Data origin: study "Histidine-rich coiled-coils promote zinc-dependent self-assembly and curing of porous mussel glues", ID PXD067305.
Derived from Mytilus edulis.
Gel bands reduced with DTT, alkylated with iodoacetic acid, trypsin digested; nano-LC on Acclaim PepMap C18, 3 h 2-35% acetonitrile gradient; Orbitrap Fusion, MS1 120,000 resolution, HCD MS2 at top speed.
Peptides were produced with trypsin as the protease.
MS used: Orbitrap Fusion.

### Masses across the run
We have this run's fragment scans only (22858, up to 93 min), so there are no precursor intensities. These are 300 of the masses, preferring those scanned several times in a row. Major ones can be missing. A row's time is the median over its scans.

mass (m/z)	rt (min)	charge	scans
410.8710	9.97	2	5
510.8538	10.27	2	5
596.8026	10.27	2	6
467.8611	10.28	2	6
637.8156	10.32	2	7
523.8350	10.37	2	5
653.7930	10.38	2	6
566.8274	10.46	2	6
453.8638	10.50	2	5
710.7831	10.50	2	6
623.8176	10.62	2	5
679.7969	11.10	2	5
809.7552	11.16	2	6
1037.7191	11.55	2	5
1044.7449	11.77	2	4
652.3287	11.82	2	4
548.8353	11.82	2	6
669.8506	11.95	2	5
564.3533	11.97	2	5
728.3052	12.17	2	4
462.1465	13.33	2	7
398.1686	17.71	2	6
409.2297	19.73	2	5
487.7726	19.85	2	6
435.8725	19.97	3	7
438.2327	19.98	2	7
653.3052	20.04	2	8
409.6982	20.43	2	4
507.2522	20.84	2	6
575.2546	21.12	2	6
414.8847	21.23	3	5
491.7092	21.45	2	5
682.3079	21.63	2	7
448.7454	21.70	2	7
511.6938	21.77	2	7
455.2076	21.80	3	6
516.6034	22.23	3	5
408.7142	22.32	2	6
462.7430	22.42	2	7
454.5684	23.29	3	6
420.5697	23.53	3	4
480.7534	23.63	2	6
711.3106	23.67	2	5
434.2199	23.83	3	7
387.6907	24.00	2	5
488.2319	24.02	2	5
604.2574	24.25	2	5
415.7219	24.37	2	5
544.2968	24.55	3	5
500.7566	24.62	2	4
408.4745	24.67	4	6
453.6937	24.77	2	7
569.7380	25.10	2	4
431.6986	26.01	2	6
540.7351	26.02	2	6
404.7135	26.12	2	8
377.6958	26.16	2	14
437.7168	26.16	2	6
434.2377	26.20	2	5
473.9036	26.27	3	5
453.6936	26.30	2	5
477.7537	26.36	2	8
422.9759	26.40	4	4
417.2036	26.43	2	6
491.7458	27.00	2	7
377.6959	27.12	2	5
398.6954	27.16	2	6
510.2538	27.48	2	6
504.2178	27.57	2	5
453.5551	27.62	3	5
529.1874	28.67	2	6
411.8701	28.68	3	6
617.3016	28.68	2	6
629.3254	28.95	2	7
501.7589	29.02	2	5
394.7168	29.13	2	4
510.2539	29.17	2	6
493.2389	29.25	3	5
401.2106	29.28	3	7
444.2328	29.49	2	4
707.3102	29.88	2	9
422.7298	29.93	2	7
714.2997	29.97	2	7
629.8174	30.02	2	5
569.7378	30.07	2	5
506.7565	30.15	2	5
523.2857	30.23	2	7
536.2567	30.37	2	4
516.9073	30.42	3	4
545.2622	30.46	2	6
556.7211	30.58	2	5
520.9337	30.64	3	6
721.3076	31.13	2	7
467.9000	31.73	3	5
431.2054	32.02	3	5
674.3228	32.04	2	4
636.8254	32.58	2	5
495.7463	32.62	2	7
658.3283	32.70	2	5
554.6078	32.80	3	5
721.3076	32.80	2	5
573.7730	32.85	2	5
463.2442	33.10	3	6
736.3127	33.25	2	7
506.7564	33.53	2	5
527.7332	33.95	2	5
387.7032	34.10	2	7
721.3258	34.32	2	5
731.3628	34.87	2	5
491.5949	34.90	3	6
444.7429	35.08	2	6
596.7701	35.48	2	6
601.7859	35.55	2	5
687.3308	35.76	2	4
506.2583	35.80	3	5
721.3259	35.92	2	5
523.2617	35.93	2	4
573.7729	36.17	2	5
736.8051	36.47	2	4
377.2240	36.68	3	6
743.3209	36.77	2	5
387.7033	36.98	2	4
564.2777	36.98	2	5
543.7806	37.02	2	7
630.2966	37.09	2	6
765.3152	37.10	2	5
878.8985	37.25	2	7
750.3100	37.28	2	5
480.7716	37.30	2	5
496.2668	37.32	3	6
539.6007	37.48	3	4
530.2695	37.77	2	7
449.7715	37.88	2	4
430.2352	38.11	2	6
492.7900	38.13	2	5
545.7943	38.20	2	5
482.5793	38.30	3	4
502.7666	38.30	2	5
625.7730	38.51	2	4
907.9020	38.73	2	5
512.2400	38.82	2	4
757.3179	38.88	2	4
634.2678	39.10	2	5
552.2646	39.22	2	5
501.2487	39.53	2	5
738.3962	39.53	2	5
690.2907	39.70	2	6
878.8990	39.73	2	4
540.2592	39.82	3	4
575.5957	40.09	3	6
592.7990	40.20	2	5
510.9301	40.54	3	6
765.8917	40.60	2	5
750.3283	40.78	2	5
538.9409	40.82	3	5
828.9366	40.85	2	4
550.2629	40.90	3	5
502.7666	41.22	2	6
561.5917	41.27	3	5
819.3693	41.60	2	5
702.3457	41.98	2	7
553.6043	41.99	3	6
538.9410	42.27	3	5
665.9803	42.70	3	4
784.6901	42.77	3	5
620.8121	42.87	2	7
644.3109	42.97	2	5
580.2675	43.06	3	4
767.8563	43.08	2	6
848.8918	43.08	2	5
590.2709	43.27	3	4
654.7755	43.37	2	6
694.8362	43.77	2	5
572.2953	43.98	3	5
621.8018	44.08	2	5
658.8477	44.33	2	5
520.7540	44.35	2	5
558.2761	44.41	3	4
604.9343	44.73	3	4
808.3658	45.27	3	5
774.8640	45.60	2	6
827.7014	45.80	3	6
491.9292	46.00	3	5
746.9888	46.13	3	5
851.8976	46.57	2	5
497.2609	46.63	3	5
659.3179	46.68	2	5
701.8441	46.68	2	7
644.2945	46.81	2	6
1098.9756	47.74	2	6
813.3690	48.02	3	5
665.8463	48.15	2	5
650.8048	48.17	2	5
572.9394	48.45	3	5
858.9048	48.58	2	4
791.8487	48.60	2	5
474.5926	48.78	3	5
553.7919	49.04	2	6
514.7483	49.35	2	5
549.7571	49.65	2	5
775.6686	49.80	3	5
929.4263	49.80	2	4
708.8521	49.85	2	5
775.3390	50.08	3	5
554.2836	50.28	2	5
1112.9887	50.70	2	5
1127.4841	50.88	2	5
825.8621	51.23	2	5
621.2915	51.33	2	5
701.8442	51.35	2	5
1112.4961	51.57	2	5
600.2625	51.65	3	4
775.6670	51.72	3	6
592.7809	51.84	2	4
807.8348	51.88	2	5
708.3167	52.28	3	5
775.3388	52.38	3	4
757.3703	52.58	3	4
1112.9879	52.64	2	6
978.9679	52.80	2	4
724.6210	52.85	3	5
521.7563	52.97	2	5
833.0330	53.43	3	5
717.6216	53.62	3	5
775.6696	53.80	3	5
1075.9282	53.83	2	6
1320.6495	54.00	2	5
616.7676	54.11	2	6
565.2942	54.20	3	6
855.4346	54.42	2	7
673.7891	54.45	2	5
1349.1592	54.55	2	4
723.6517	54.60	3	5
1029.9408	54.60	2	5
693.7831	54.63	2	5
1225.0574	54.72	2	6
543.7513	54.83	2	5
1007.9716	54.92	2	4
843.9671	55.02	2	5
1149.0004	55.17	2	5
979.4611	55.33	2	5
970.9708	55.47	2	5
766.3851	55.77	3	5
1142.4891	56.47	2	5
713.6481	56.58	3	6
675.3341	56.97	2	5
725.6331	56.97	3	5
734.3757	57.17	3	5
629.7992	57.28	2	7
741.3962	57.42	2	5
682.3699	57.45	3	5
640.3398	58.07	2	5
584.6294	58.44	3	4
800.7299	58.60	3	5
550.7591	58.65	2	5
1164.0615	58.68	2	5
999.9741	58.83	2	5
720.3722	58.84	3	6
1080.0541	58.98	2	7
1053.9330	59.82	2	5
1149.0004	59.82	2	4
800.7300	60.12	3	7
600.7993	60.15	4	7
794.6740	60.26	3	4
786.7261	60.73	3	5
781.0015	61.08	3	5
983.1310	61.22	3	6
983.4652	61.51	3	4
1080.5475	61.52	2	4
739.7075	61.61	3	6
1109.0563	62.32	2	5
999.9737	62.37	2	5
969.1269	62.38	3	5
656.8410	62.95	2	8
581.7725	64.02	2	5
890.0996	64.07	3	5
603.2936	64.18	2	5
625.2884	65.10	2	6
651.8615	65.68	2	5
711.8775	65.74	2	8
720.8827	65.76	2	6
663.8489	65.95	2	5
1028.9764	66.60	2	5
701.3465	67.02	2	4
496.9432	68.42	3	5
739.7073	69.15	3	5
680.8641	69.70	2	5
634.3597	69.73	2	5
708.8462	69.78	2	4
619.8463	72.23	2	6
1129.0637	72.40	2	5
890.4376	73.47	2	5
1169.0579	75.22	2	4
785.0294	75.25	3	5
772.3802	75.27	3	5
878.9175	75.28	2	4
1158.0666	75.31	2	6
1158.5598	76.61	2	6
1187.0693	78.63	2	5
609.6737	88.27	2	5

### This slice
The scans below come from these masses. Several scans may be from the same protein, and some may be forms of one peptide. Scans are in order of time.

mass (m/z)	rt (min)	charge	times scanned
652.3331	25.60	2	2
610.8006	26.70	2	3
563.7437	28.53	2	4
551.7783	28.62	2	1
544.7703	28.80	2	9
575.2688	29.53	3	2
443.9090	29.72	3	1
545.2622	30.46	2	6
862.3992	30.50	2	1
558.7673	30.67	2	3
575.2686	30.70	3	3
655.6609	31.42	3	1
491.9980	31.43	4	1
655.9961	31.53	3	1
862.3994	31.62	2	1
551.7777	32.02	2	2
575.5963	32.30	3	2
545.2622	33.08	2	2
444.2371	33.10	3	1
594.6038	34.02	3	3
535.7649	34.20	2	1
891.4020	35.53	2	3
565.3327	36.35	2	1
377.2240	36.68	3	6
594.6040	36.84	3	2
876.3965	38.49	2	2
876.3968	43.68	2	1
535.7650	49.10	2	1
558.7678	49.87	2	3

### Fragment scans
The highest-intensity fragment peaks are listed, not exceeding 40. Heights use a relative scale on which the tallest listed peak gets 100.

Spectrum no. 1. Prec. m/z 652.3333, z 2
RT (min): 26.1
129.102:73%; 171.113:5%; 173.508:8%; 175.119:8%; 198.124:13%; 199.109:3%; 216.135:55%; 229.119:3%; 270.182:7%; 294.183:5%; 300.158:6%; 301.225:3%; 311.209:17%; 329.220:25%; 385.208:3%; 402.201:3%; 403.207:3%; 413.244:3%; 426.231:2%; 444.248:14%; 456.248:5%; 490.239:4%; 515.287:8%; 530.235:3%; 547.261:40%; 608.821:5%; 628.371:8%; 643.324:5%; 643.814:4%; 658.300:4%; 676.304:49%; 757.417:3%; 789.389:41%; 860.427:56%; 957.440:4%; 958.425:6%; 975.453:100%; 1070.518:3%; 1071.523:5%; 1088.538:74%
Matches:
- SKIDALEGSNNR (99%)
From: Paramyosin (MEDL_24660, A0A8S3RM96)
Explained peaks: y1 175.119, b2-18 198.124, b2-17 199.109, b2 216.135, int(ID) 229.119, int(IDA) 300.158, a3 301.225, b3-18 311.209, b3 329.220, y3 403.207, int(IDAL) 413.244, b4 444.248, y4 490.239, b5 515.287, y5-17 530.235, y5 547.261, y11^2+ 608.821, b6 628.371, y6-18 658.300, y6 676.304, b7 757.417, y7 789.389, y8 860.427, y9-18 957.440, y9-17 958.425, y9 975.453, y10 1088.538

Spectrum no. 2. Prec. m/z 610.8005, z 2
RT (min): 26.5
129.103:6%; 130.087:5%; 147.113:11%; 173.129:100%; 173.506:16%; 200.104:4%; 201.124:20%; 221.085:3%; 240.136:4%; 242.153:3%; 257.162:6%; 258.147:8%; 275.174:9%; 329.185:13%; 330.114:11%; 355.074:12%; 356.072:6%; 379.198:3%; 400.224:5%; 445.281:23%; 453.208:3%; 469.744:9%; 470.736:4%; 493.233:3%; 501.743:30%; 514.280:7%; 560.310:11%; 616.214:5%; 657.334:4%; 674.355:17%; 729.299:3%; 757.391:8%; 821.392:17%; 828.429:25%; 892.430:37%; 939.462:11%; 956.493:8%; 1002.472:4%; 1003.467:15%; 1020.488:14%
Matches:
- SLQAM[Oxidation]NDGLQK (99%)
From: Paramyosin (MEDL_24660, A0A8S3RM96)
Explained peaks: y1-18 129.103, y1-17 130.087, y1 147.113, a2 173.129, int(QA) 200.104, b2 201.124, int(LQ) 242.153, y2-18 257.162, y2-17 258.147, y2 275.174, b3 329.185, b4 400.224, y4 445.281, y9-18^2+ 501.743, y5 560.310, y6-17 657.334, y6 674.355, y7-64 757.391, y7 821.392, y8-64 828.429, y8 892.430, y9-64 956.493, y9-18 1002.472, y9-17 1003.467, y9 1020.488

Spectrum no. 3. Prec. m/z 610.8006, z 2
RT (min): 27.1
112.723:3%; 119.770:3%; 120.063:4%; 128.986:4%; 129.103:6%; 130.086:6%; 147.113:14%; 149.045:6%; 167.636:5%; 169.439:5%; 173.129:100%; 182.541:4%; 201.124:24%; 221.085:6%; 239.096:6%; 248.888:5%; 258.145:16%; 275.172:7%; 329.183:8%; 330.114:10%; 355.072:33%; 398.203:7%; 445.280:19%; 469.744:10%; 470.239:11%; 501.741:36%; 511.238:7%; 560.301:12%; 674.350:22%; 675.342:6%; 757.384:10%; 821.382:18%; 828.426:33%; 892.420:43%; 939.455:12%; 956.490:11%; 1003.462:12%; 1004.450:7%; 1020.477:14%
Same precursor as scan 2. Shared peaks include scan 2's y1, y2, y4, y5, y6, y7, y8 and y9.
Matches:
- SLQAM[Oxidation]NDGLQK (99%)
From: Paramyosin (MEDL_24660, A0A8S3RM96)
Explained peaks: y1-18 129.103, y1-17 130.086, y1 147.113, a2 173.129, b2 201.124, y2-17 258.145, y2 275.172, b3 329.183, y4 445.280, y9-18^2+ 501.741, y5 560.301, y6 674.350, y7-64 757.384, y7 821.382, y8-64 828.426, y8 892.420, y9-17 1003.462, y9 1020.477

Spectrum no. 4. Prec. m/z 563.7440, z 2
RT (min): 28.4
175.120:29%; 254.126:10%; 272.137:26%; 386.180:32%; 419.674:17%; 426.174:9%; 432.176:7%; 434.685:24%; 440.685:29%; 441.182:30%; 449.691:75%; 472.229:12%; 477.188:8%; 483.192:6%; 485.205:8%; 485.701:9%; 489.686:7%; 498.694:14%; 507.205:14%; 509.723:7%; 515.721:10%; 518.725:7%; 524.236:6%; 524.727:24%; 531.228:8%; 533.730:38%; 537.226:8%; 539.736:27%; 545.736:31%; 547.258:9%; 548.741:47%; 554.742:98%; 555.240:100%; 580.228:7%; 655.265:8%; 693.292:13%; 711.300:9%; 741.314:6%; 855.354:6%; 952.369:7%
Matches: no peptide assigned

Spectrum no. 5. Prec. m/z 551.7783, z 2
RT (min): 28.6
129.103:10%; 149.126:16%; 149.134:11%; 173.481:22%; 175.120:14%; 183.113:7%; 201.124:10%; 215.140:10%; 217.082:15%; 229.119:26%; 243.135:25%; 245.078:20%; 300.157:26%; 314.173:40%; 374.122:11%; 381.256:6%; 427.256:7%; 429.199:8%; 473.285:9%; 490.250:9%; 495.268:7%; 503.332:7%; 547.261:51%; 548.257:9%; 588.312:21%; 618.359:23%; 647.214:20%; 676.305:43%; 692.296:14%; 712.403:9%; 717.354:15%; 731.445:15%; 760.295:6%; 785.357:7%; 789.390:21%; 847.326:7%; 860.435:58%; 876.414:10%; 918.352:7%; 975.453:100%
Matches: unknown

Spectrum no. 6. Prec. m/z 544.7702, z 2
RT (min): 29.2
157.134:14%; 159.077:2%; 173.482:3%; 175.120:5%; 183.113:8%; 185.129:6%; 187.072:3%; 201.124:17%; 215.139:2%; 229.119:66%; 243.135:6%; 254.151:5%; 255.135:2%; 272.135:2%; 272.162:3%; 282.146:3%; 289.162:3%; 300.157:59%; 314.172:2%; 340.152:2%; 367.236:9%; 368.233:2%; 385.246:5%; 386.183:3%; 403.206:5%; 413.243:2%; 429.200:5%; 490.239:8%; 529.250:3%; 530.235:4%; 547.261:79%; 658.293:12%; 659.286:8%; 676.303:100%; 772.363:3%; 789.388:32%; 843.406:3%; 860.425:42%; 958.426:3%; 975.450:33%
Compared with scan 1, the neutral mass is about 215.13 Da lighter. The peaks in common include that scan's y1, y3, y4, y5, y6, y7, y8 and y9. Moved by the same mass: that scan's b4 to 229.119 (b2 here), b5 to 300.157 (b3 here), b6 to 413.243 (b4 here).
Matches:
- IDALEGSNNR (99%)
From: Paramyosin (MEDL_24660, A0A8S3RM96)
Explained peaks: int(AL-28) 157.134, int(DA-28) 159.077, y1 175.120, int(AL) 185.129, int(DA) 187.072, a2 201.124, int(LE-28) 215.139, b2 229.119, int(LE) 243.135, y2-17 272.135, a3 272.162, b3-18 282.146, y2 289.162, b3 300.157, int(ALE) 314.172, a4 385.246, y3-17 386.183, y3 403.206, b4 413.243, int(DALE) 429.200, y4 490.239, y5-18 529.250, y5-17 530.235, y5 547.261, y6-18 658.293, y6 676.303, y7-17 772.363, y7 789.388, y8-17 843.406, y8 860.425, y9-17 958.426, y9 975.450

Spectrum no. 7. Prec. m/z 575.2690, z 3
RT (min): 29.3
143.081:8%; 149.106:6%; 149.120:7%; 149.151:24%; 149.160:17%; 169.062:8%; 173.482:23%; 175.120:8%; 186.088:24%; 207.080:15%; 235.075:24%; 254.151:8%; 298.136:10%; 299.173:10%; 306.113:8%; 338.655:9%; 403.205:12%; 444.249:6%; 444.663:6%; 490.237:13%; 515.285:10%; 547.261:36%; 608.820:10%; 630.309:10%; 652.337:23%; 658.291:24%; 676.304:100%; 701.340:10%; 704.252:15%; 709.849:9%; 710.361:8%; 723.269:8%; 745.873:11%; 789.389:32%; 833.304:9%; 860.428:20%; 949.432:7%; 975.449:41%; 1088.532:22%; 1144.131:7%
Relative to scan 1, this peptide measures about 420.13 Da heavier. The peaks in common include that scan's y4, y5, y6, y7, y8, y9, y10 and y11^2+.
Matches:
- M[Oxidation]SADSKIDALEGSNNR (99%)
From: Paramyosin (MEDL_24660, A0A8S3RM96)
Explained peaks: y1 175.120, a2 207.080, b2 235.075, b3 306.113, y6^2+ 338.655, y3 403.205, int(DSKI) 444.249, y4 490.237, y5 547.261, y11^2+ 608.820, y12^2+ 652.337, y6-18 658.291, y6 676.304, y13-17^2+ 701.340, y13^2+ 709.849, y7 789.389, y8 860.428, y9 975.449, y10 1088.532

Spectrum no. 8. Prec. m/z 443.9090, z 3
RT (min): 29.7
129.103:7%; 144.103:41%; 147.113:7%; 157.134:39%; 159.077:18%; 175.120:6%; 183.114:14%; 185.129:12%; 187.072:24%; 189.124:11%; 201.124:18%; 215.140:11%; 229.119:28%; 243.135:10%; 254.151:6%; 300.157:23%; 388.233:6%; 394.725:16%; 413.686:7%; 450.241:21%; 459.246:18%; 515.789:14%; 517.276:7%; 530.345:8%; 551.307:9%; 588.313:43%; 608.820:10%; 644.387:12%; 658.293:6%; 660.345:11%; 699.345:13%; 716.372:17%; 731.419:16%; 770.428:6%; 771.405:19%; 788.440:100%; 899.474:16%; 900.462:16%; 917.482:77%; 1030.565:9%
Relative to scan 6, the neutral mass is about 241.18 Da heavier. Recurring here: that scan's b2 and b3. Moved by the same mass: that scan's y2 to 530.345 (y4 here), y3 to 644.387 (y5 here), y4 to 731.419 (y6 here), y5 to 788.440 (y7 here), y6 to 917.482 (y8 here).
Matches:
- IDALEGSNNRLK (99%)
From: Paramyosin (MEDL_24660, A0A8S3RM96)
Explained peaks: y1-18 129.103, y1 147.113, int(AL-28) 157.134, int(DA-28) 159.077, int(AL) 185.129, int(DA) 187.072, a2 201.124, int(LE-28) 215.140, b2 229.119, int(LE) 243.135, b3 300.157, y7^2+ 394.725, y8-18^2+ 450.241, y8^2+ 459.246, y9^2+ 515.789, y4 530.345, y10^2+ 551.307, y11^2+ 608.820, y5 644.387, y6 731.419, y7-18 770.428, y7 788.440, y8-18 899.474, y8-17 900.462, y8 917.482, y9 1030.565

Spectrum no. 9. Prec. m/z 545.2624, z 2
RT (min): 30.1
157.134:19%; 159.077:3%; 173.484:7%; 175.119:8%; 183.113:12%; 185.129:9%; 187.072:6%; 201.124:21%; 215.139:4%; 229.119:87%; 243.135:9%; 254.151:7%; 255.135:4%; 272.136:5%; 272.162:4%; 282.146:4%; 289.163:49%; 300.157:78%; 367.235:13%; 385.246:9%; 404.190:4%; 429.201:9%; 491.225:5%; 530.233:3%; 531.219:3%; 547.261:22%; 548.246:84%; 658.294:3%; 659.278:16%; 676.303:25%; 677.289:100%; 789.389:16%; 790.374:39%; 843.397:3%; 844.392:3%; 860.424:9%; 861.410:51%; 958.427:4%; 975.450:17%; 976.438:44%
Compared with scan 6, the neutral mass is about 0.98 Da heavier. The peaks in common include that scan's b2, b3, y1 and y2. Moved by the same mass: that scan's y3 to 404.190, y4 to 491.225, y5 to 548.246, y6 to 677.289, y7 to 790.374.
Matches:
- IDALEGSN[Deamidated]NR (99%)
From: Paramyosin (MEDL_24660, A0A8S3RM96)
Explained peaks: int(AL-28) 157.134, int(DA-28) 159.077, y1 175.119, int(AL) 185.129, int(DA) 187.072, a2 201.124, int(LE-28) 215.139, b2 229.119, int(LE) 243.135, y2-17 272.136, a3 272.162, b3-18 282.146, y2 289.163, b3 300.157, y3 404.190, int(DALE) 429.201, y4 491.225, y5-18 530.233, y5-17 531.219, y5 548.246, y6-18 659.278, y6 677.289, y7 790.374, y8-18 843.397, y8 861.410, y9-18 958.427, y9 976.438

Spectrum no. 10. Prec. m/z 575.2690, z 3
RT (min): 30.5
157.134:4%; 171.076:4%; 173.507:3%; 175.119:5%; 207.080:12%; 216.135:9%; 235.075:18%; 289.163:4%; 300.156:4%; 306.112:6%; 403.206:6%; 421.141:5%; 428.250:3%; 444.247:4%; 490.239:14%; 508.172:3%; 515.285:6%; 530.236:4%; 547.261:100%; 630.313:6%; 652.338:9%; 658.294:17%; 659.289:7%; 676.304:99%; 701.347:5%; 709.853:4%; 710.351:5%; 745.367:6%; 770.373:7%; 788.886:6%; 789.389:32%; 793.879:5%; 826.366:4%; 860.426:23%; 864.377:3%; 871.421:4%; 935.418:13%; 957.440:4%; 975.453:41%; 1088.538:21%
Same precursor as scan 7. Shared peaks include that scan's y5, y6, y7, y8, y9, y10, y12^2+ and y13^2+.
Matches:
- M[Oxidation]SADSKIDALEGSNNR (99%)
From: Paramyosin (MEDL_24660, A0A8S3RM96)
Explained peaks: b2-64 171.076, y1 175.119, a2 207.080, int(SK) 216.135, b2 235.075, y2 289.163, int(IDA) 300.156, b3 306.112, y3 403.206, b4 421.141, int(KIDA) 428.250, int(DSKI) 444.247, y4 490.239, b5 508.172, y5-17 530.236, y5 547.261, y12^2+ 652.338, y6-18 658.294, y6 676.304, y13^2+ 709.853, y13^2+ M+1 710.351, y14^2+ 745.367, y15^2+ 788.886, y7 789.389, y8 860.426, b8 864.377, b9-64 871.421, b9 935.418, y9-18 957.440, y9 975.453, y10 1088.538

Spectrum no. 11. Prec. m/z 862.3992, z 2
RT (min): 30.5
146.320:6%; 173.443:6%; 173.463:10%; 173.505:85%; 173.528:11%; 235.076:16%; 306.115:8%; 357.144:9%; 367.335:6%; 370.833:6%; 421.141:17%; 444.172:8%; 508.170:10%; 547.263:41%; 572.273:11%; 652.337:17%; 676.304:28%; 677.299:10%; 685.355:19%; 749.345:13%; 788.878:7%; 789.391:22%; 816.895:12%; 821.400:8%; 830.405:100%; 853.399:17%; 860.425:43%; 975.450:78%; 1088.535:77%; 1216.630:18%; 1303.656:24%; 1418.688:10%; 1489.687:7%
The same neutral mass as scan 7, in a different charge state. Shared peaks include scan 7's b3, y5, y6, y7, y8, y9, y10 and y12^2+.
Matches:
- M[Oxidation]SADSKIDALEGSNNR (99%)
From: Paramyosin (MEDL_24660, A0A8S3RM96)
Explained peaks: b2 235.076, b3 306.115, b4-64 357.144, b4 421.141, b5-64 444.172, b5 508.170, y5 547.263, b6-64 572.273, y12^2+ 652.337, y6 676.304, b7-64 685.355, b7 749.345, y15^2+ 788.878, y7 789.391, precursor-64^2+ 830.405, precursor-18^2+ 853.399, y8 860.425, y9 975.450, y10 1088.535, y11 1216.630, y12 1303.656, y13 1418.688

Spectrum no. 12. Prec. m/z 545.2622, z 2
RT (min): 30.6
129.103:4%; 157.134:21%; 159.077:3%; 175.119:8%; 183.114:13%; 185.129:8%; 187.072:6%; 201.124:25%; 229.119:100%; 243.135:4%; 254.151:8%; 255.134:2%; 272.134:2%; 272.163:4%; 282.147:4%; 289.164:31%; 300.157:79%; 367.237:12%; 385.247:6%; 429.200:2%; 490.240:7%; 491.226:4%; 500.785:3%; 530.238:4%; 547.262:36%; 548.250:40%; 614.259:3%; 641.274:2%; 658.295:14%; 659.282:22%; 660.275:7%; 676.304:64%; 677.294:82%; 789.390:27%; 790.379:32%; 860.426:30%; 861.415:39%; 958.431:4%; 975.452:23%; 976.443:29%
Same precursor as scan 9 and at about the same time. Recurring here: scan 9's y1, y2, y4, y5, y6, y7, y8 and y9.
Matches:
- IDALEGSN[Deamidated]NR (95%)
From: Paramyosin (MEDL_24660, A0A8S3RM96)
Explained peaks: int(AL-28) 157.134, int(DA-28) 159.077, y1 175.119, int(AL) 185.129, int(DA) 187.072, a2 201.124, b2 229.119, int(LE) 243.135, y2-17 272.134, a3 272.163, b3-18 282.147, y2 289.164, b3 300.157, int(DALE) 429.200, y4 491.226, y5-18 530.238, y5 548.250, y6-18 659.282, y6-17 660.275, y6 677.294, y7 790.379, y8 861.415, y9-18 958.431, y9 976.443

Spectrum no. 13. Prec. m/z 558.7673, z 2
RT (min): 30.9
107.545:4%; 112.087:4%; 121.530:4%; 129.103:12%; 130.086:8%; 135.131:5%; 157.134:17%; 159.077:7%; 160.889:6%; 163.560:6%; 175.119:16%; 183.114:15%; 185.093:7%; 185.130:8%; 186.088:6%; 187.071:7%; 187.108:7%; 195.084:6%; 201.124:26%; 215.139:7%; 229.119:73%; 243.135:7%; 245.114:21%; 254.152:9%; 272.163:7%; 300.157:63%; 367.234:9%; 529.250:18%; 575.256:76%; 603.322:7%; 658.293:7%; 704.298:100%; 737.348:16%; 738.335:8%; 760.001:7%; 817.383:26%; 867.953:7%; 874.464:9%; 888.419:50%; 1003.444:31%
Relative to scan 6, the neutral mass is about 27.99 Da heavier. The peaks in common include scan 6's b2, b3 and y1. Moved by the same mass: that scan's y5 to 575.256, y6 to 704.298, y7 to 817.383, y8 to 888.419, y9 to 1003.444.
Matches:
- IDALEGS[Formyl]NNR (85%)
From: Paramyosin (MEDL_24660, A0A8S3RM96)
Explained peaks: immonium R-17 112.087, int(AL-28) 157.134, int(DA-28) 159.077, y1 175.119, int(AL) 185.130, int(DA) 187.071, a2 201.124, int(LE-28) 215.139, b2 229.119, int(LE) 243.135, a3 272.163, b3 300.157, y5 575.256, y6 704.298, y7 817.383, y8 888.419, y9 1003.444

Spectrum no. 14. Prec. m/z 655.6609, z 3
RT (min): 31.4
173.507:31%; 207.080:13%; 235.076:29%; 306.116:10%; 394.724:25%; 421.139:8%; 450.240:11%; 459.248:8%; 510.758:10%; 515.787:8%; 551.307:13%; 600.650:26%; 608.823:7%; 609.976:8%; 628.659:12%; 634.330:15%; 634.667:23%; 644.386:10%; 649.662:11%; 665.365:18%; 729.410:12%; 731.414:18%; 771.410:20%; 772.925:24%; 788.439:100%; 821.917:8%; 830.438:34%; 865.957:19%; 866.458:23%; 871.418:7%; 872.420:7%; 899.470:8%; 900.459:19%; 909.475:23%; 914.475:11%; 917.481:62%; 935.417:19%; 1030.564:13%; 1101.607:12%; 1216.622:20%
Relative to scan 7, this peptide measures about 241.18 Da heavier. The peaks in common include scan 7's b2 and b3. Shifted by that mass, divided by the ion's charge: scan 7's y3 to 644.386 (y5 here), y4 to 731.414 (y6 here), y5 to 788.439 (y7 here), y6 to 917.481 (y8 here), y6^2+ to 459.248 (y8^2+ here).
Matches:
- M[Oxidation]SADSKIDALEGSNNRLK (99%)
From: Paramyosin (MEDL_24660, A0A8S3RM96)
Explained peaks: a2 207.080, b2 235.076, b3 306.116, y7^2+ 394.724, b4 421.139, y8-18^2+ 450.240, y8^2+ 459.248, y9^2+ 515.787, y10^2+ 551.307, y11^2+ 608.823, precursor-64^3+ 634.330, precursor-64^3+ M+1 634.667, y5 644.386, precursor-18^3+ 649.662, y12^2+ 665.365, y13^2+ 729.410, y6 731.414, y7-17 771.410, y14^2+ 772.925, y7 788.439, y15-17^2+ 821.917, y15^2+ 830.438, y16^2+ 865.957, y16^2+ M+1 866.458, b9-64 871.418, b9-64 M+1 872.420, y8-18 899.470, y8-17 900.459, y17^2+ 909.475, y8 917.481, b9 935.417, y9 1030.564, y10 1101.607, y11 1216.622

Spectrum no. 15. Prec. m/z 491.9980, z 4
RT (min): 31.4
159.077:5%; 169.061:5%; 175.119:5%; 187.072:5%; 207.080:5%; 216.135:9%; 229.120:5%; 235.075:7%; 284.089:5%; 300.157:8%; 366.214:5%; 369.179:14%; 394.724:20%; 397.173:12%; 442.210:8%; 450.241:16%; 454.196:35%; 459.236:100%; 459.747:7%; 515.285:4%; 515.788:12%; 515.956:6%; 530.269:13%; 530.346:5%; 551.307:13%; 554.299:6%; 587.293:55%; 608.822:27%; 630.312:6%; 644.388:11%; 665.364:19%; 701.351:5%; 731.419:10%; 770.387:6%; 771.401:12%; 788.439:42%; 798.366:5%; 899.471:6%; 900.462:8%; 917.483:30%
Same neutral mass as scan 14, in a different charge state and at about the same time. Recurring here: scan 14's y6, y7, y7^2+, y8, y9^2+, y10^2+, y11^2+ and y12^2+.
Matches:
- M[Oxidation]SADSKIDALEGSNNRLK (99%)
From: Paramyosin (MEDL_24660, A0A8S3RM96)
Explained peaks: int(SA) 159.077, int(AD) 187.072, a2 207.080, int(SK) 216.135, int(ID) 229.120, b2 235.075, int(IDA) 300.157, y6^2+ 366.214, y7^2+ 394.724, y8-18^2+ 450.241, y9^2+ 515.788, y4 530.346, y10^2+ 551.307, y11^2+ 608.822, y5 644.388, y12^2+ 665.364, y6 731.419, y7 788.439, y8-18 899.471, y8-17 900.462, y8 917.483

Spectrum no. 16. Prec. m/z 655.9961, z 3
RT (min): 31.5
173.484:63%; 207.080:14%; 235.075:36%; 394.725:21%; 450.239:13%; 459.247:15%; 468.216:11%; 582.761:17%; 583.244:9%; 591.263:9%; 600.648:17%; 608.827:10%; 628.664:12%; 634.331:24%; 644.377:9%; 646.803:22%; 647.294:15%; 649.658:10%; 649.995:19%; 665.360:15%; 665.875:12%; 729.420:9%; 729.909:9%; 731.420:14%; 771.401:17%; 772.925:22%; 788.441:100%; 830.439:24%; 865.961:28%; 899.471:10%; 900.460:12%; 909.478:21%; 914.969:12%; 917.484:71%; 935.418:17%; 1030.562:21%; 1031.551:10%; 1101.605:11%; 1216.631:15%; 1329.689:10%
Matches:
- M[Oxidation]SADSKIDALEGSNNRLK picked at isotope +1 (99%)
From: Paramyosin (MEDL_24660, A0A8S3RM96)
Explained peaks: a2 207.080, b2 235.075, y7^2+ 394.725, y8-18^2+ 450.239, y8^2+ 459.247, b9^2+ 468.216, y11^2+ 608.827, precursor-64^3+ 634.331, y5 644.377, precursor-18^3+ 649.658, precursor-17^3+ 649.995, y12^2+ 665.360, y13^2+ 729.420, y6 731.420, y14^2+ 772.925, y7 788.441, y15^2+ 830.439, y16^2+ 865.961, y8-18 899.471, y8-17 900.460, y17^2+ 909.478, y8 917.484, b9 935.418, y9 1030.562, y10 1101.605, y11 1216.631

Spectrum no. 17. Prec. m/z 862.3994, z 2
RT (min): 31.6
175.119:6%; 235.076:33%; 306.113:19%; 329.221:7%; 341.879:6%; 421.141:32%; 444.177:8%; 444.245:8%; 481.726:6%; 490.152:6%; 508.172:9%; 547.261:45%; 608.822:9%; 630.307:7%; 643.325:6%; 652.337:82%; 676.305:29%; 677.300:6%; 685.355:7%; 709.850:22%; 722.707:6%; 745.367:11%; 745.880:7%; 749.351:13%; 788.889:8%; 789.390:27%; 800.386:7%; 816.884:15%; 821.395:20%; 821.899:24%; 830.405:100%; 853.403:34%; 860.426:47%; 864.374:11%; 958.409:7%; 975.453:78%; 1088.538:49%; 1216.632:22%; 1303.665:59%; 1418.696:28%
Same precursor as scan 11. Recurring here: that scan's y8, y9, y10, y11, y12, y12^2+, y13 and y15^2+.
Matches:
- M[Oxidation]SADSKIDALEGSNNR (99%)
From: Paramyosin (MEDL_24660, A0A8S3RM96)
Explained peaks: y1 175.119, b2 235.076, b3 306.113, int(SKI) 329.221, b4 421.141, b5-64 444.177, int(DSKI) 444.245, b5 508.172, y5 547.261, y11^2+ 608.822, y12-18^2+ 643.325, y12^2+ 652.337, y6 676.305, b7-64 685.355, y13^2+ 709.850, y14^2+ 745.367, b7 749.351, y15^2+ 788.889, y7 789.390, b8-64 800.386, precursor-64^2+ 830.405, precursor-18^2+ 853.403, y8 860.426, b8 864.374, y9 975.453, y10 1088.538, y11 1216.632, y12 1303.665, y13 1418.696

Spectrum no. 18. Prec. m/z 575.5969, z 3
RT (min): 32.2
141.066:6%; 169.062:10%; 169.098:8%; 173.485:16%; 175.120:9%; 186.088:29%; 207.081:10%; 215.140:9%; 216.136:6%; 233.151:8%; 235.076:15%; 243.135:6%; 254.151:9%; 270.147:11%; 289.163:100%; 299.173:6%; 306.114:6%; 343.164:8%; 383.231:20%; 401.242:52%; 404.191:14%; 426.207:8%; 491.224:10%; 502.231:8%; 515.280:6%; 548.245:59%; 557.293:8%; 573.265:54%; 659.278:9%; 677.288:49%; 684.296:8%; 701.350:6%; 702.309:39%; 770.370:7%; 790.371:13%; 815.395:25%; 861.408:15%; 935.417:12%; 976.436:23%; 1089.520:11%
Relative to scan 7, this peptide measures about 0.98 Da heavier. Recurring here: scan 7's b2, b3 and y1. Shifted by that mass: that scan's y3 to 404.191, y4 to 491.224, y5 to 548.245, y6 to 677.288, y7 to 790.371.
Matches:
- M[Oxidation]SADSKIDALEGSN[Deamidated]NR (95%)
From: Paramyosin (MEDL_24660, A0A8S3RM96)
Explained peaks: y1 175.120, a2 207.081, int(LE-28) 215.140, int(SK) 216.136, b2 235.076, int(LE) 243.135, y2 289.163, b3 306.114, y3 404.191, y4 491.224, y5 548.245, y6-18 659.278, y6 677.288, y7 790.371, y8 861.408, b9 935.417, y9 976.436, y10 1089.520

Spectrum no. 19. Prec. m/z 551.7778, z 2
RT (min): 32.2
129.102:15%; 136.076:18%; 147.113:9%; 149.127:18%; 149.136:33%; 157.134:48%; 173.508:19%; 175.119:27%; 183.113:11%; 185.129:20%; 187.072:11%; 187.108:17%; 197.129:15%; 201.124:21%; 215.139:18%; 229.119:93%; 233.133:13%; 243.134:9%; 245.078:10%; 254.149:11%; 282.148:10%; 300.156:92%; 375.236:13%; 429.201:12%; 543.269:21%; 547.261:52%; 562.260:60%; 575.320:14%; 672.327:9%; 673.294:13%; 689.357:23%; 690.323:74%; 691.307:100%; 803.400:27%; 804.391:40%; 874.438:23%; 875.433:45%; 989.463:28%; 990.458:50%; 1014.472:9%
Compared with scan 6, this peptide measures about 14.02 Da heavier. Recurring here: that scan's b2, b3, y1 and y5. Shifted by that mass: scan 6's y6 to 690.323, y7 to 803.400, y8 to 874.438, y9 to 989.463.
Matches:
- IDALE[Methyl]GSNNR (90%)
From: Paramyosin (MEDL_24660, A0A8S3RM96)
Explained peaks: int(AL-28) 157.134, y1 175.119, int(AL) 185.129, int(DA) 187.072, a2 201.124, b2 229.119, b3-18 282.148, b3 300.156, precursor-17^2+ 543.269, y5 547.261, y6-17 673.294, y6 690.323, y7 803.400, y8 874.438, y9 989.463

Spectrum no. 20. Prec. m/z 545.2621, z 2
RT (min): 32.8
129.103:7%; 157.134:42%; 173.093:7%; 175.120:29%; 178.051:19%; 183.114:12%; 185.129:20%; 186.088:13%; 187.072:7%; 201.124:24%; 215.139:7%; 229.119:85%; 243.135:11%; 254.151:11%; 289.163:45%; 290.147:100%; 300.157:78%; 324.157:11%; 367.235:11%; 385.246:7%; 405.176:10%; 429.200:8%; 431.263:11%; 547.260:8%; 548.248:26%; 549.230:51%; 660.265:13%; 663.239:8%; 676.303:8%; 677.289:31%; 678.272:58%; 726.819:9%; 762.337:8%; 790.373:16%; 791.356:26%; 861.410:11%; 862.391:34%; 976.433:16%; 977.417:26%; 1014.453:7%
Same precursor as scan 12, but 2 min later. Shared peaks include that scan's b3, y1, y2, y5, y6, y7, y8 and y9.
Matches:
- IDALEGSN[Deamidated]NR (90%)
- IDALEGSNN[Deamidated]R (5%)
Same sequence; the site is what is uncertain.
From: Paramyosin (MEDL_24660, A0A8S3RM96)
Explained peaks (best match): int(AL-28) 157.134, y1 175.120, int(AL) 185.129, int(DA) 187.072, a2 201.124, int(LE-28) 215.139, b2 229.119, int(LE) 243.135, y2 289.163, b3 300.157, int(DALE) 429.200, y5 548.248, y6-17 660.265, y6 677.289, y7 790.373, y8 861.410, y9 976.433

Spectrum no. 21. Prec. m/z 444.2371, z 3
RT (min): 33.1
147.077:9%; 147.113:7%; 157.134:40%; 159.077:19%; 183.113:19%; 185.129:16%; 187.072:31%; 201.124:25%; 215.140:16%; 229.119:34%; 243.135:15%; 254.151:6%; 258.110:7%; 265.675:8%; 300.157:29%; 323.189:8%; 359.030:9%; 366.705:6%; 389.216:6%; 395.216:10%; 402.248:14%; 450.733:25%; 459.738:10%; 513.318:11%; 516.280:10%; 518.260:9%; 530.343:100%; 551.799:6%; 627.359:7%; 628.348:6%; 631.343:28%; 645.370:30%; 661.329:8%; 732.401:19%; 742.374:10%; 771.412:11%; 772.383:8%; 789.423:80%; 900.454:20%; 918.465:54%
Relative to scan 8, this peptide measures about 0.98 Da heavier. Recurring here: that scan's b2, b3, y1 and y4. Shifted by that mass, divided by the ion's charge: that scan's y5 to 645.370, y6 to 732.401, y7 to 789.423, y7^2+ to 395.216, y8 to 918.465.
Matches:
- IDALEGSN[Deamidated]NRLK (99%)
From: Paramyosin (MEDL_24660, A0A8S3RM96)
Explained peaks: y1 147.113, int(AL-28) 157.134, int(DA-28) 159.077, int(AL) 185.129, int(DA) 187.072, a2 201.124, int(LE-28) 215.140, b2 229.119, int(LE) 243.135, y4^2+ 265.675, b3 300.157, y5^2+ 323.189, y6^2+ 366.705, y7^2+ 395.216, y8-18^2+ 450.733, y8^2+ 459.738, y4-17 513.318, y9^2+ 516.280, y4 530.343, y10^2+ 551.799, y5-17 628.348, y5 645.370, y6 732.401, y7-18 771.412, y7 789.423, y8-18 900.454, y8 918.465

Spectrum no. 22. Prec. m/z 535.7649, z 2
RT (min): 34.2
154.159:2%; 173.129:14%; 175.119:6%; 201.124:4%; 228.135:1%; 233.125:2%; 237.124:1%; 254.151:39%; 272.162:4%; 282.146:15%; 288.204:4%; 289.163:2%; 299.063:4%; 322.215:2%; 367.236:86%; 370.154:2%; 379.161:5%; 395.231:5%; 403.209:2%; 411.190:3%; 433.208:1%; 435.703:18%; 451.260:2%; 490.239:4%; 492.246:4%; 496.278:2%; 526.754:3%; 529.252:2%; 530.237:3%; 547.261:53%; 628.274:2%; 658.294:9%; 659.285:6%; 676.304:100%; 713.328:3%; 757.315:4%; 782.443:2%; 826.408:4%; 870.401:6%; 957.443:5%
Against scan 6, the neutral mass is about 18.01 Da lighter. Shared peaks include that scan's y1, y2, y3, y4, y5 and y6. Moved by the same mass: that scan's b3 to 282.146, b4 to 395.231, y9 to 957.443.
Matches:
- ID[Dehydrated]ALEGSNNR (85%)
From: Paramyosin (MEDL_24660, A0A8S3RM96)
Explained peaks: y1 175.119, a3 254.151, b3 282.146, y2 289.163, a4 367.236, b4 395.231, y3 403.209, int(D[Dehydrated]ALE) 411.190, y4 490.239, y5-18 529.252, y5-17 530.237, y5 547.261, y6-18 658.294, y6 676.304, y9 957.443

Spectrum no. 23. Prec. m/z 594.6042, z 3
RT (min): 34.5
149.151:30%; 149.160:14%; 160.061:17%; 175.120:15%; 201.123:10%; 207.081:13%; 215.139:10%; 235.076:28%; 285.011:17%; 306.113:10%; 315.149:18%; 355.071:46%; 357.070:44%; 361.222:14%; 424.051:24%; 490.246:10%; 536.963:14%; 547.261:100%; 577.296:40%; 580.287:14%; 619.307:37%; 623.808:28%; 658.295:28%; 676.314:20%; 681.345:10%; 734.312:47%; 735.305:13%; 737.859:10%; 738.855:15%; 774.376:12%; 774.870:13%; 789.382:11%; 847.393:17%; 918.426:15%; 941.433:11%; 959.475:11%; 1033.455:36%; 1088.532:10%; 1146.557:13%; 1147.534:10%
Matches: unknown

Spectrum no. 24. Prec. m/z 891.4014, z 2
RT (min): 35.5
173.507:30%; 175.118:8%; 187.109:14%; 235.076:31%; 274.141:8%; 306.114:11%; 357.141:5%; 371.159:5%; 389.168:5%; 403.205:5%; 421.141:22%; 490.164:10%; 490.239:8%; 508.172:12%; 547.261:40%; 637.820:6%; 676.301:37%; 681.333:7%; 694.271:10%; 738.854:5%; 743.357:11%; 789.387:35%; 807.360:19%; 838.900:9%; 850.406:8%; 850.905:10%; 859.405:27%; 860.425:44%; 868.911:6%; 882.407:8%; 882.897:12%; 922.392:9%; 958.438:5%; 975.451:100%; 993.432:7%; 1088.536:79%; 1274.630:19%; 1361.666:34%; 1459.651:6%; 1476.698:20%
Relative to scan 7, the neutral mass is about 58.00 Da heavier. Shared peaks include scan 7's y3, y4, y5, y6, y7, y8, y9 and y10. Moved by the same mass, divided by the ion's charge: that scan's y11^2+ to 637.820, y12^2+ to 681.333, y13^2+ to 738.854.
Matches:
- M[Oxidation]SADSK[Carboxymethyl]IDALEGSNNR (75%)
From: Paramyosin (MEDL_24660, A0A8S3RM96), if the peptide is right
Explained peaks: y1 175.118, b2 235.076, int(SK[Carboxymethyl]) 274.141, b3 306.114, b4-64 357.141, int(DSK[Carboxymethyl]-18) 371.159, int(DSK[Carboxymethyl]) 389.168, y3 403.205, b4 421.141, b5-18 490.164, y4 490.239, b5 508.172, y5 547.261, y11^2+ 637.820, y6 676.301, y12^2+ 681.333, b6 694.271, y13^2+ 738.854, b7-64 743.357, y7 789.387, b7 807.360, precursor-64^2+ 859.405, y8 860.425, precursor-18^2+ 882.407, precursor-17^2+ 882.897, b8 922.392, y9-17 958.438, y9 975.451, b9 993.432, y10 1088.536, y11 1274.630, y12 1361.666, y13-17 1459.651, y13 1476.698

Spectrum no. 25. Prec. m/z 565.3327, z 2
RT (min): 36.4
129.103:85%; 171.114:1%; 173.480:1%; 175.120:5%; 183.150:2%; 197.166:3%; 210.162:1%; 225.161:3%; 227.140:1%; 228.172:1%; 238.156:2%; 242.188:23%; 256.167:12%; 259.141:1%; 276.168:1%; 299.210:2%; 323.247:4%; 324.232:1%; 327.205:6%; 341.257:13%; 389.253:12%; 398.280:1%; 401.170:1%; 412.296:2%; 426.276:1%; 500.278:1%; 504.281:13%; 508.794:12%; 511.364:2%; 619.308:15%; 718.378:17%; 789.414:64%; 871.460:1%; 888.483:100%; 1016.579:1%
Matches:
- LKVAVDDLTR (99%)
From: Paramyosin (MEDL_24660, A0A8S3RM96)
Explained peaks: int(VA) 171.114, y1 175.120, b2-17 225.161, int(KV) 228.172, b2 242.188, y2-17 259.141, y2 276.168, int(KVA) 299.210, b3-18 323.247, b3-17 324.232, b3 341.257, y3 389.253, int(KVAV) 398.280, int(AVDD) 401.170, b4 412.296, y9-17^2+ 500.278, y4 504.281, y9^2+ 508.794, b5 511.364, y5 619.308, y6 718.378, y7 789.414, y8-17 871.460, y8 888.483, y9 1016.579

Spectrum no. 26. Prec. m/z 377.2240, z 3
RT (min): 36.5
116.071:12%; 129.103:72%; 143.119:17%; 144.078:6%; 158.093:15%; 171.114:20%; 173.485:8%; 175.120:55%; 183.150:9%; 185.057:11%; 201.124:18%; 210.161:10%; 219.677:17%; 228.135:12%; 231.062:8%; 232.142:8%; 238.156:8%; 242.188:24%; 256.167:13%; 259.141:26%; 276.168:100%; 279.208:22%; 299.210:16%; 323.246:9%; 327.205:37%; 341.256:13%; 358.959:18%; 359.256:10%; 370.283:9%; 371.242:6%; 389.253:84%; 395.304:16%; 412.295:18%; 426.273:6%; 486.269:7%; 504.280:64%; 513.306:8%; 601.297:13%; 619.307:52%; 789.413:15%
The same neutral mass as scan 25, at another charge and at about the same time. Recurring here: that scan's b3, b4, y1, y2, y3, y4, y5 and y7.
Matches:
- LKVAVDDLTR (99%)
From: Paramyosin (MEDL_24660, A0A8S3RM96)
Explained peaks: int(VA-28) 143.119, y1-17 158.093, int(VA) 171.114, y1 175.120, int(DD) 231.062, b2 242.188, y2-17 259.141, y2 276.168, int(KVA) 299.210, b3-18 323.246, b3 341.256, y3-18 371.242, y3 389.253, b4 412.295, y4-18 486.269, y4 504.280, y5-18 601.297, y5 619.307, y7 789.413

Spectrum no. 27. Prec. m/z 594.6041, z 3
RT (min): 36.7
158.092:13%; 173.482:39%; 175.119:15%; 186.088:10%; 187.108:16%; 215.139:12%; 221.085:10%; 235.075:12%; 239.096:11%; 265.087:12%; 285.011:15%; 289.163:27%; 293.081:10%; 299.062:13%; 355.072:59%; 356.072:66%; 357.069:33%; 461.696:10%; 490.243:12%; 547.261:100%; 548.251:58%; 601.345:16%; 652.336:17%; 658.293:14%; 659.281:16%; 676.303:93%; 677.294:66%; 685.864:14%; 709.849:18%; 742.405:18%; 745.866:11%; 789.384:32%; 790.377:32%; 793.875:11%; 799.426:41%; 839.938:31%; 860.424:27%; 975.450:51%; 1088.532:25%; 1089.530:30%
Matches: not identified

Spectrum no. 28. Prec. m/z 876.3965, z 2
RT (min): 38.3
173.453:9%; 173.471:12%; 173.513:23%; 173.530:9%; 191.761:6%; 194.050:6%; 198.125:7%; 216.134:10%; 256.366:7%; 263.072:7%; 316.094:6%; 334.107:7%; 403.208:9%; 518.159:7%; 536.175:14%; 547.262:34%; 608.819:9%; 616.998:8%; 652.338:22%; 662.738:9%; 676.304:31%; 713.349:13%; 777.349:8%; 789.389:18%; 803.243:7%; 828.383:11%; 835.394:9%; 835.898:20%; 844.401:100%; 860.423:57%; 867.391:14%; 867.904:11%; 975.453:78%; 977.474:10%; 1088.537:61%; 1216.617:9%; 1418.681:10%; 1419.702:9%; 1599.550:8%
Against scan 7, this peptide measures about 27.99 Da heavier. Shared peaks include that scan's y5, y6, y7, y8, y9, y10, y11^2+ and y12^2+. Shifted by that mass: that scan's b2 to 263.072, b3 to 334.107.
Matches:
- [Formyl]-M[Oxidation]SADSKIDALEGSNNR (60%)
- M[Oxidation]S[Formyl]ADSKIDALEGSNNR (30%)
Same sequence; the site is what is uncertain.
From: Paramyosin (MEDL_24660, A0A8S3RM96)
Explained peaks (best match): int(SK-18) 198.125, int(SK) 216.134, b2 263.072, b3-18 316.094, b3 334.107, y3 403.208, b5-18 518.159, b5 536.175, y5 547.262, y11^2+ 608.819, y12^2+ 652.338, y6 676.304, b7-64 713.349, b7 777.349, y7 789.389, b8-64 828.383, precursor-64^2+ 844.401, y8 860.423, precursor-18^2+ 867.391, y9 975.453, y10 1088.537, y11 1216.617, y13 1418.681

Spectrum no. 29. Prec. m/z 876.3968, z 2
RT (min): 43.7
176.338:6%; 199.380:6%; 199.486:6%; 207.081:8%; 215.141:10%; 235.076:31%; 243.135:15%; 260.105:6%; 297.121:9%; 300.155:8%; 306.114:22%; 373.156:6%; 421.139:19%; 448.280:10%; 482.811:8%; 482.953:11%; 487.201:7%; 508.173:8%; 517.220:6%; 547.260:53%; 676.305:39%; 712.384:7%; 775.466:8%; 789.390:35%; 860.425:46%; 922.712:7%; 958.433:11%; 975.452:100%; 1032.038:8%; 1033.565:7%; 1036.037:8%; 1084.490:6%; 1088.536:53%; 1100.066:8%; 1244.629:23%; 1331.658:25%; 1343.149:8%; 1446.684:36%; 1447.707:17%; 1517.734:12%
Compared with scan 7, this peptide measures about 27.99 Da heavier. The peaks in common include scan 7's b2, b3, y5, y6, y7, y8, y9 and y10.
Matches:
- M[Oxidation]SADSK[Formyl]IDALEGSNNR (90%)
From: Paramyosin (MEDL_24660, A0A8S3RM96)
Explained peaks: a2 207.081, int(LE-28) 215.141, b2 235.076, int(LE) 243.135, int(IDA) 300.155, b3 306.114, b4 421.139, b5 508.173, y5 547.260, y6 676.305, y7 789.390, y8 860.425, y9-17 958.433, y9 975.452, y10 1088.536, y11 1244.629, y12 1331.658, y13 1446.684, y14 1517.734

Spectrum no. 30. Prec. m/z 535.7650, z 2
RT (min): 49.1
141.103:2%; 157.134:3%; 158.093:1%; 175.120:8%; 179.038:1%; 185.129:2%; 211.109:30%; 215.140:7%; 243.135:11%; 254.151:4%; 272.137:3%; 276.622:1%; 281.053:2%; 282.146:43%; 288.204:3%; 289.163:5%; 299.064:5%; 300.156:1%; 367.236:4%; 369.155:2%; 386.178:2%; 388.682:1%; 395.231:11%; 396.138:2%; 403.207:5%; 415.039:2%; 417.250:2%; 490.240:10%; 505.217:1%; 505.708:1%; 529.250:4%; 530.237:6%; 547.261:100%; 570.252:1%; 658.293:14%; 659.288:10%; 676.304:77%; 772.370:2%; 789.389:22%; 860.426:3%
The same precursor as scan 22, but 15 min later. Recurring here: scan 22's b3, b4, y1, y2, y3, y4, y5 and y6.
Matches:
- ID[Dehydrated]ALEGSNNR (90%)
From: Paramyosin (MEDL_24660, A0A8S3RM96)
Explained peaks: int(AL-28) 157.134, y1-17 158.093, y1 175.120, int(AL) 185.129, b2 211.109, int(LE-28) 215.140, int(LE) 243.135, a3 254.151, y2-17 272.137, b3 282.146, y2 289.163, int(LEG) 300.156, a4 367.236, y3-17 386.178, b4 395.231, y3 403.207, y4 490.240, y5-18 529.250, y5-17 530.237, y5 547.261, y6-18 658.293, y6 676.304, y7 789.389, y8 860.426

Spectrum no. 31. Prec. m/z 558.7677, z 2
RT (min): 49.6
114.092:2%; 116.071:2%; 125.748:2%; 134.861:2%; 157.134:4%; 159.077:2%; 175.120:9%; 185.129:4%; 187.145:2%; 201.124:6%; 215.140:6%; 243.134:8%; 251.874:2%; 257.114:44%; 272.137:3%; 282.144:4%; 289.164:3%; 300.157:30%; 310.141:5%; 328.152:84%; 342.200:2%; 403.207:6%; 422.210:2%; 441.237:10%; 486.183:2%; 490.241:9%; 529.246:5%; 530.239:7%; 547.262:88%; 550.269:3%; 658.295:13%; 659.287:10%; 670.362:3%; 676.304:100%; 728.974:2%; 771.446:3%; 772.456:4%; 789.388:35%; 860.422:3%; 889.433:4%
Compared with scan 6, this peptide measures about 27.99 Da heavier. Shared peaks include scan 6's y1, y2, y3, y4, y5, y6, y7 and y8. Moved by the same mass: scan 6's b2 to 257.114, b3 to 328.152, b4 to 441.237.
Matches:
- [Formyl]-IDALEGSNNR (85%)
From: Paramyosin (MEDL_24660, A0A8S3RM96)
Explained peaks: a1 114.092, int(AL-28) 157.134, y1 175.120, int(AL) 185.129, int(LE-28) 215.140, int(LE) 243.134, b2 257.114, y2-17 272.137, y2 289.164, a3 300.157, b3-18 310.141, b3 328.152, y3 403.207, b4 441.237, y4 490.241, y5-18 529.246, y5-17 530.239, y5 547.262, y6-18 658.295, y6 676.304, y7 789.388, y8 860.422

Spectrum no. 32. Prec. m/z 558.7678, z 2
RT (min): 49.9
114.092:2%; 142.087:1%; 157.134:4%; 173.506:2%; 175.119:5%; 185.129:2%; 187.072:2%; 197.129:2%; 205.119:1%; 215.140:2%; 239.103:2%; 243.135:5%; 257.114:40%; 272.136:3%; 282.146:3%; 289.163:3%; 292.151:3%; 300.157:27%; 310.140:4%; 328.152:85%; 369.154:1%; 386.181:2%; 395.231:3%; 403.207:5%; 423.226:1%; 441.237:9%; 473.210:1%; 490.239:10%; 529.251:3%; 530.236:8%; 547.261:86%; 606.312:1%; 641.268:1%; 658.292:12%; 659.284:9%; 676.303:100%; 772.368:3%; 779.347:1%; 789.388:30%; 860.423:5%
The same precursor as scan 31 and at about the same time. Shared peaks include that scan's y1, y2, y3, y4, y5, y6, y7 and y8.
Matches:
- [Formyl]-IDALEGSNNR (85%)
From: Paramyosin (MEDL_24660, A0A8S3RM96)
Explained peaks: a1 114.092, b1 142.087, int(AL-28) 157.134, y1 175.119, int(AL) 185.129, int(DA) 187.072, int(LE-28) 215.140, b2-18 239.103, int(LE) 243.135, b2 257.114, y2-17 272.136, y2 289.163, a3 300.157, b3-18 310.140, b3 328.152, y3-17 386.181, y3 403.207, b4-18 423.226, b4 441.237, y4-17 473.210, y4 490.239, y5-18 529.251, y5-17 530.236, y5 547.261, y6-18 658.292, y6 676.303, y7-17 772.368, y7 789.388, y8 860.423

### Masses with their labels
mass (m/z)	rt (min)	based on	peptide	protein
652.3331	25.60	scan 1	SKIDALEGSNNR	Paramyosin (A0A8S3RM96)
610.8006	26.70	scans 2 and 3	SLQAM[Oxidation]NDGLQK	Paramyosin (A0A8S3RM96)
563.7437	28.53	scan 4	unlabelled	-
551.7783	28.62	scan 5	unlabelled	-
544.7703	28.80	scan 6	IDALEGSNNR	Paramyosin (A0A8S3RM96)
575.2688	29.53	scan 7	M[Oxidation]SADSKIDALEGSNNR	Paramyosin (A0A8S3RM96)
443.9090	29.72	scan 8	IDALEGSNNRLK	Paramyosin (A0A8S3RM96)
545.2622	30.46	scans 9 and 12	IDALEGSN[Deamidated]NR	Paramyosin (A0A8S3RM96)
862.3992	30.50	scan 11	M[Oxidation]SADSKIDALEGSNNR	Paramyosin (A0A8S3RM96)
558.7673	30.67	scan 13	IDALEGS[Formyl]NNR	Paramyosin (A0A8S3RM96)
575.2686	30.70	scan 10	M[Oxidation]SADSKIDALEGSNNR	Paramyosin (A0A8S3RM96)
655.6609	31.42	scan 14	M[Oxidation]SADSKIDALEGSNNRLK	Paramyosin (A0A8S3RM96)
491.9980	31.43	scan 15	M[Oxidation]SADSKIDALEGSNNRLK	Paramyosin (A0A8S3RM96)
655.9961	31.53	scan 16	M[Oxidation]SADSKIDALEGSNNRLK picked at isotope +1	Paramyosin (A0A8S3RM96)
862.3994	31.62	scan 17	M[Oxidation]SADSKIDALEGSNNR	Paramyosin (A0A8S3RM96)
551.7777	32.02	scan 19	IDALE[Methyl]GSNNR	Paramyosin (A0A8S3RM96)
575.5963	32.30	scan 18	M[Oxidation]SADSKIDALEGSN[Deamidated]NR	Paramyosin (A0A8S3RM96)
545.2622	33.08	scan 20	IDALEGSN[Deamidated]NR (site uncertain)	Paramyosin (A0A8S3RM96)
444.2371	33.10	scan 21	IDALEGSN[Deamidated]NRLK	Paramyosin (A0A8S3RM96)
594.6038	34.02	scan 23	unlabelled	-
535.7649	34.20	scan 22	ID[Dehydrated]ALEGSNNR	Paramyosin (A0A8S3RM96)
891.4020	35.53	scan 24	M[Oxidation]SADSK[Carboxymethyl]IDALEGSNNR (uncertain)	Paramyosin (A0A8S3RM96), if the peptide is right
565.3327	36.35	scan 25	LKVAVDDLTR	Paramyosin (A0A8S3RM96)
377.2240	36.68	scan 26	LKVAVDDLTR	Paramyosin (A0A8S3RM96)
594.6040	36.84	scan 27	unlabelled	-
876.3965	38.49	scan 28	[Formyl]-M[Oxidation]SADSKIDALEGSNNR (site uncertain)	Paramyosin (A0A8S3RM96)
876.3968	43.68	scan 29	M[Oxidation]SADSK[Formyl]IDALEGSNNR	Paramyosin (A0A8S3RM96)
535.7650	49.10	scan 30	ID[Dehydrated]ALEGSNNR	Paramyosin (A0A8S3RM96)
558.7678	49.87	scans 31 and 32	[Formyl]-IDALEGSNNR	Paramyosin (A0A8S3RM96)

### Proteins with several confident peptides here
- Scans 1, 2, 3, 6, 7, 8, 9, 10, 11, 12, 13, 14, 15, 16, 17, 18, 19, 20, 21, 22, 25, 26, 28, 29, 30, 31 and 32: 7 peptides of Paramyosin (MEDL_24660, A0A8S3RM96). These scans cover residues 156-166 and 169-194 of its 869 residues. Scan 24 may belong here too.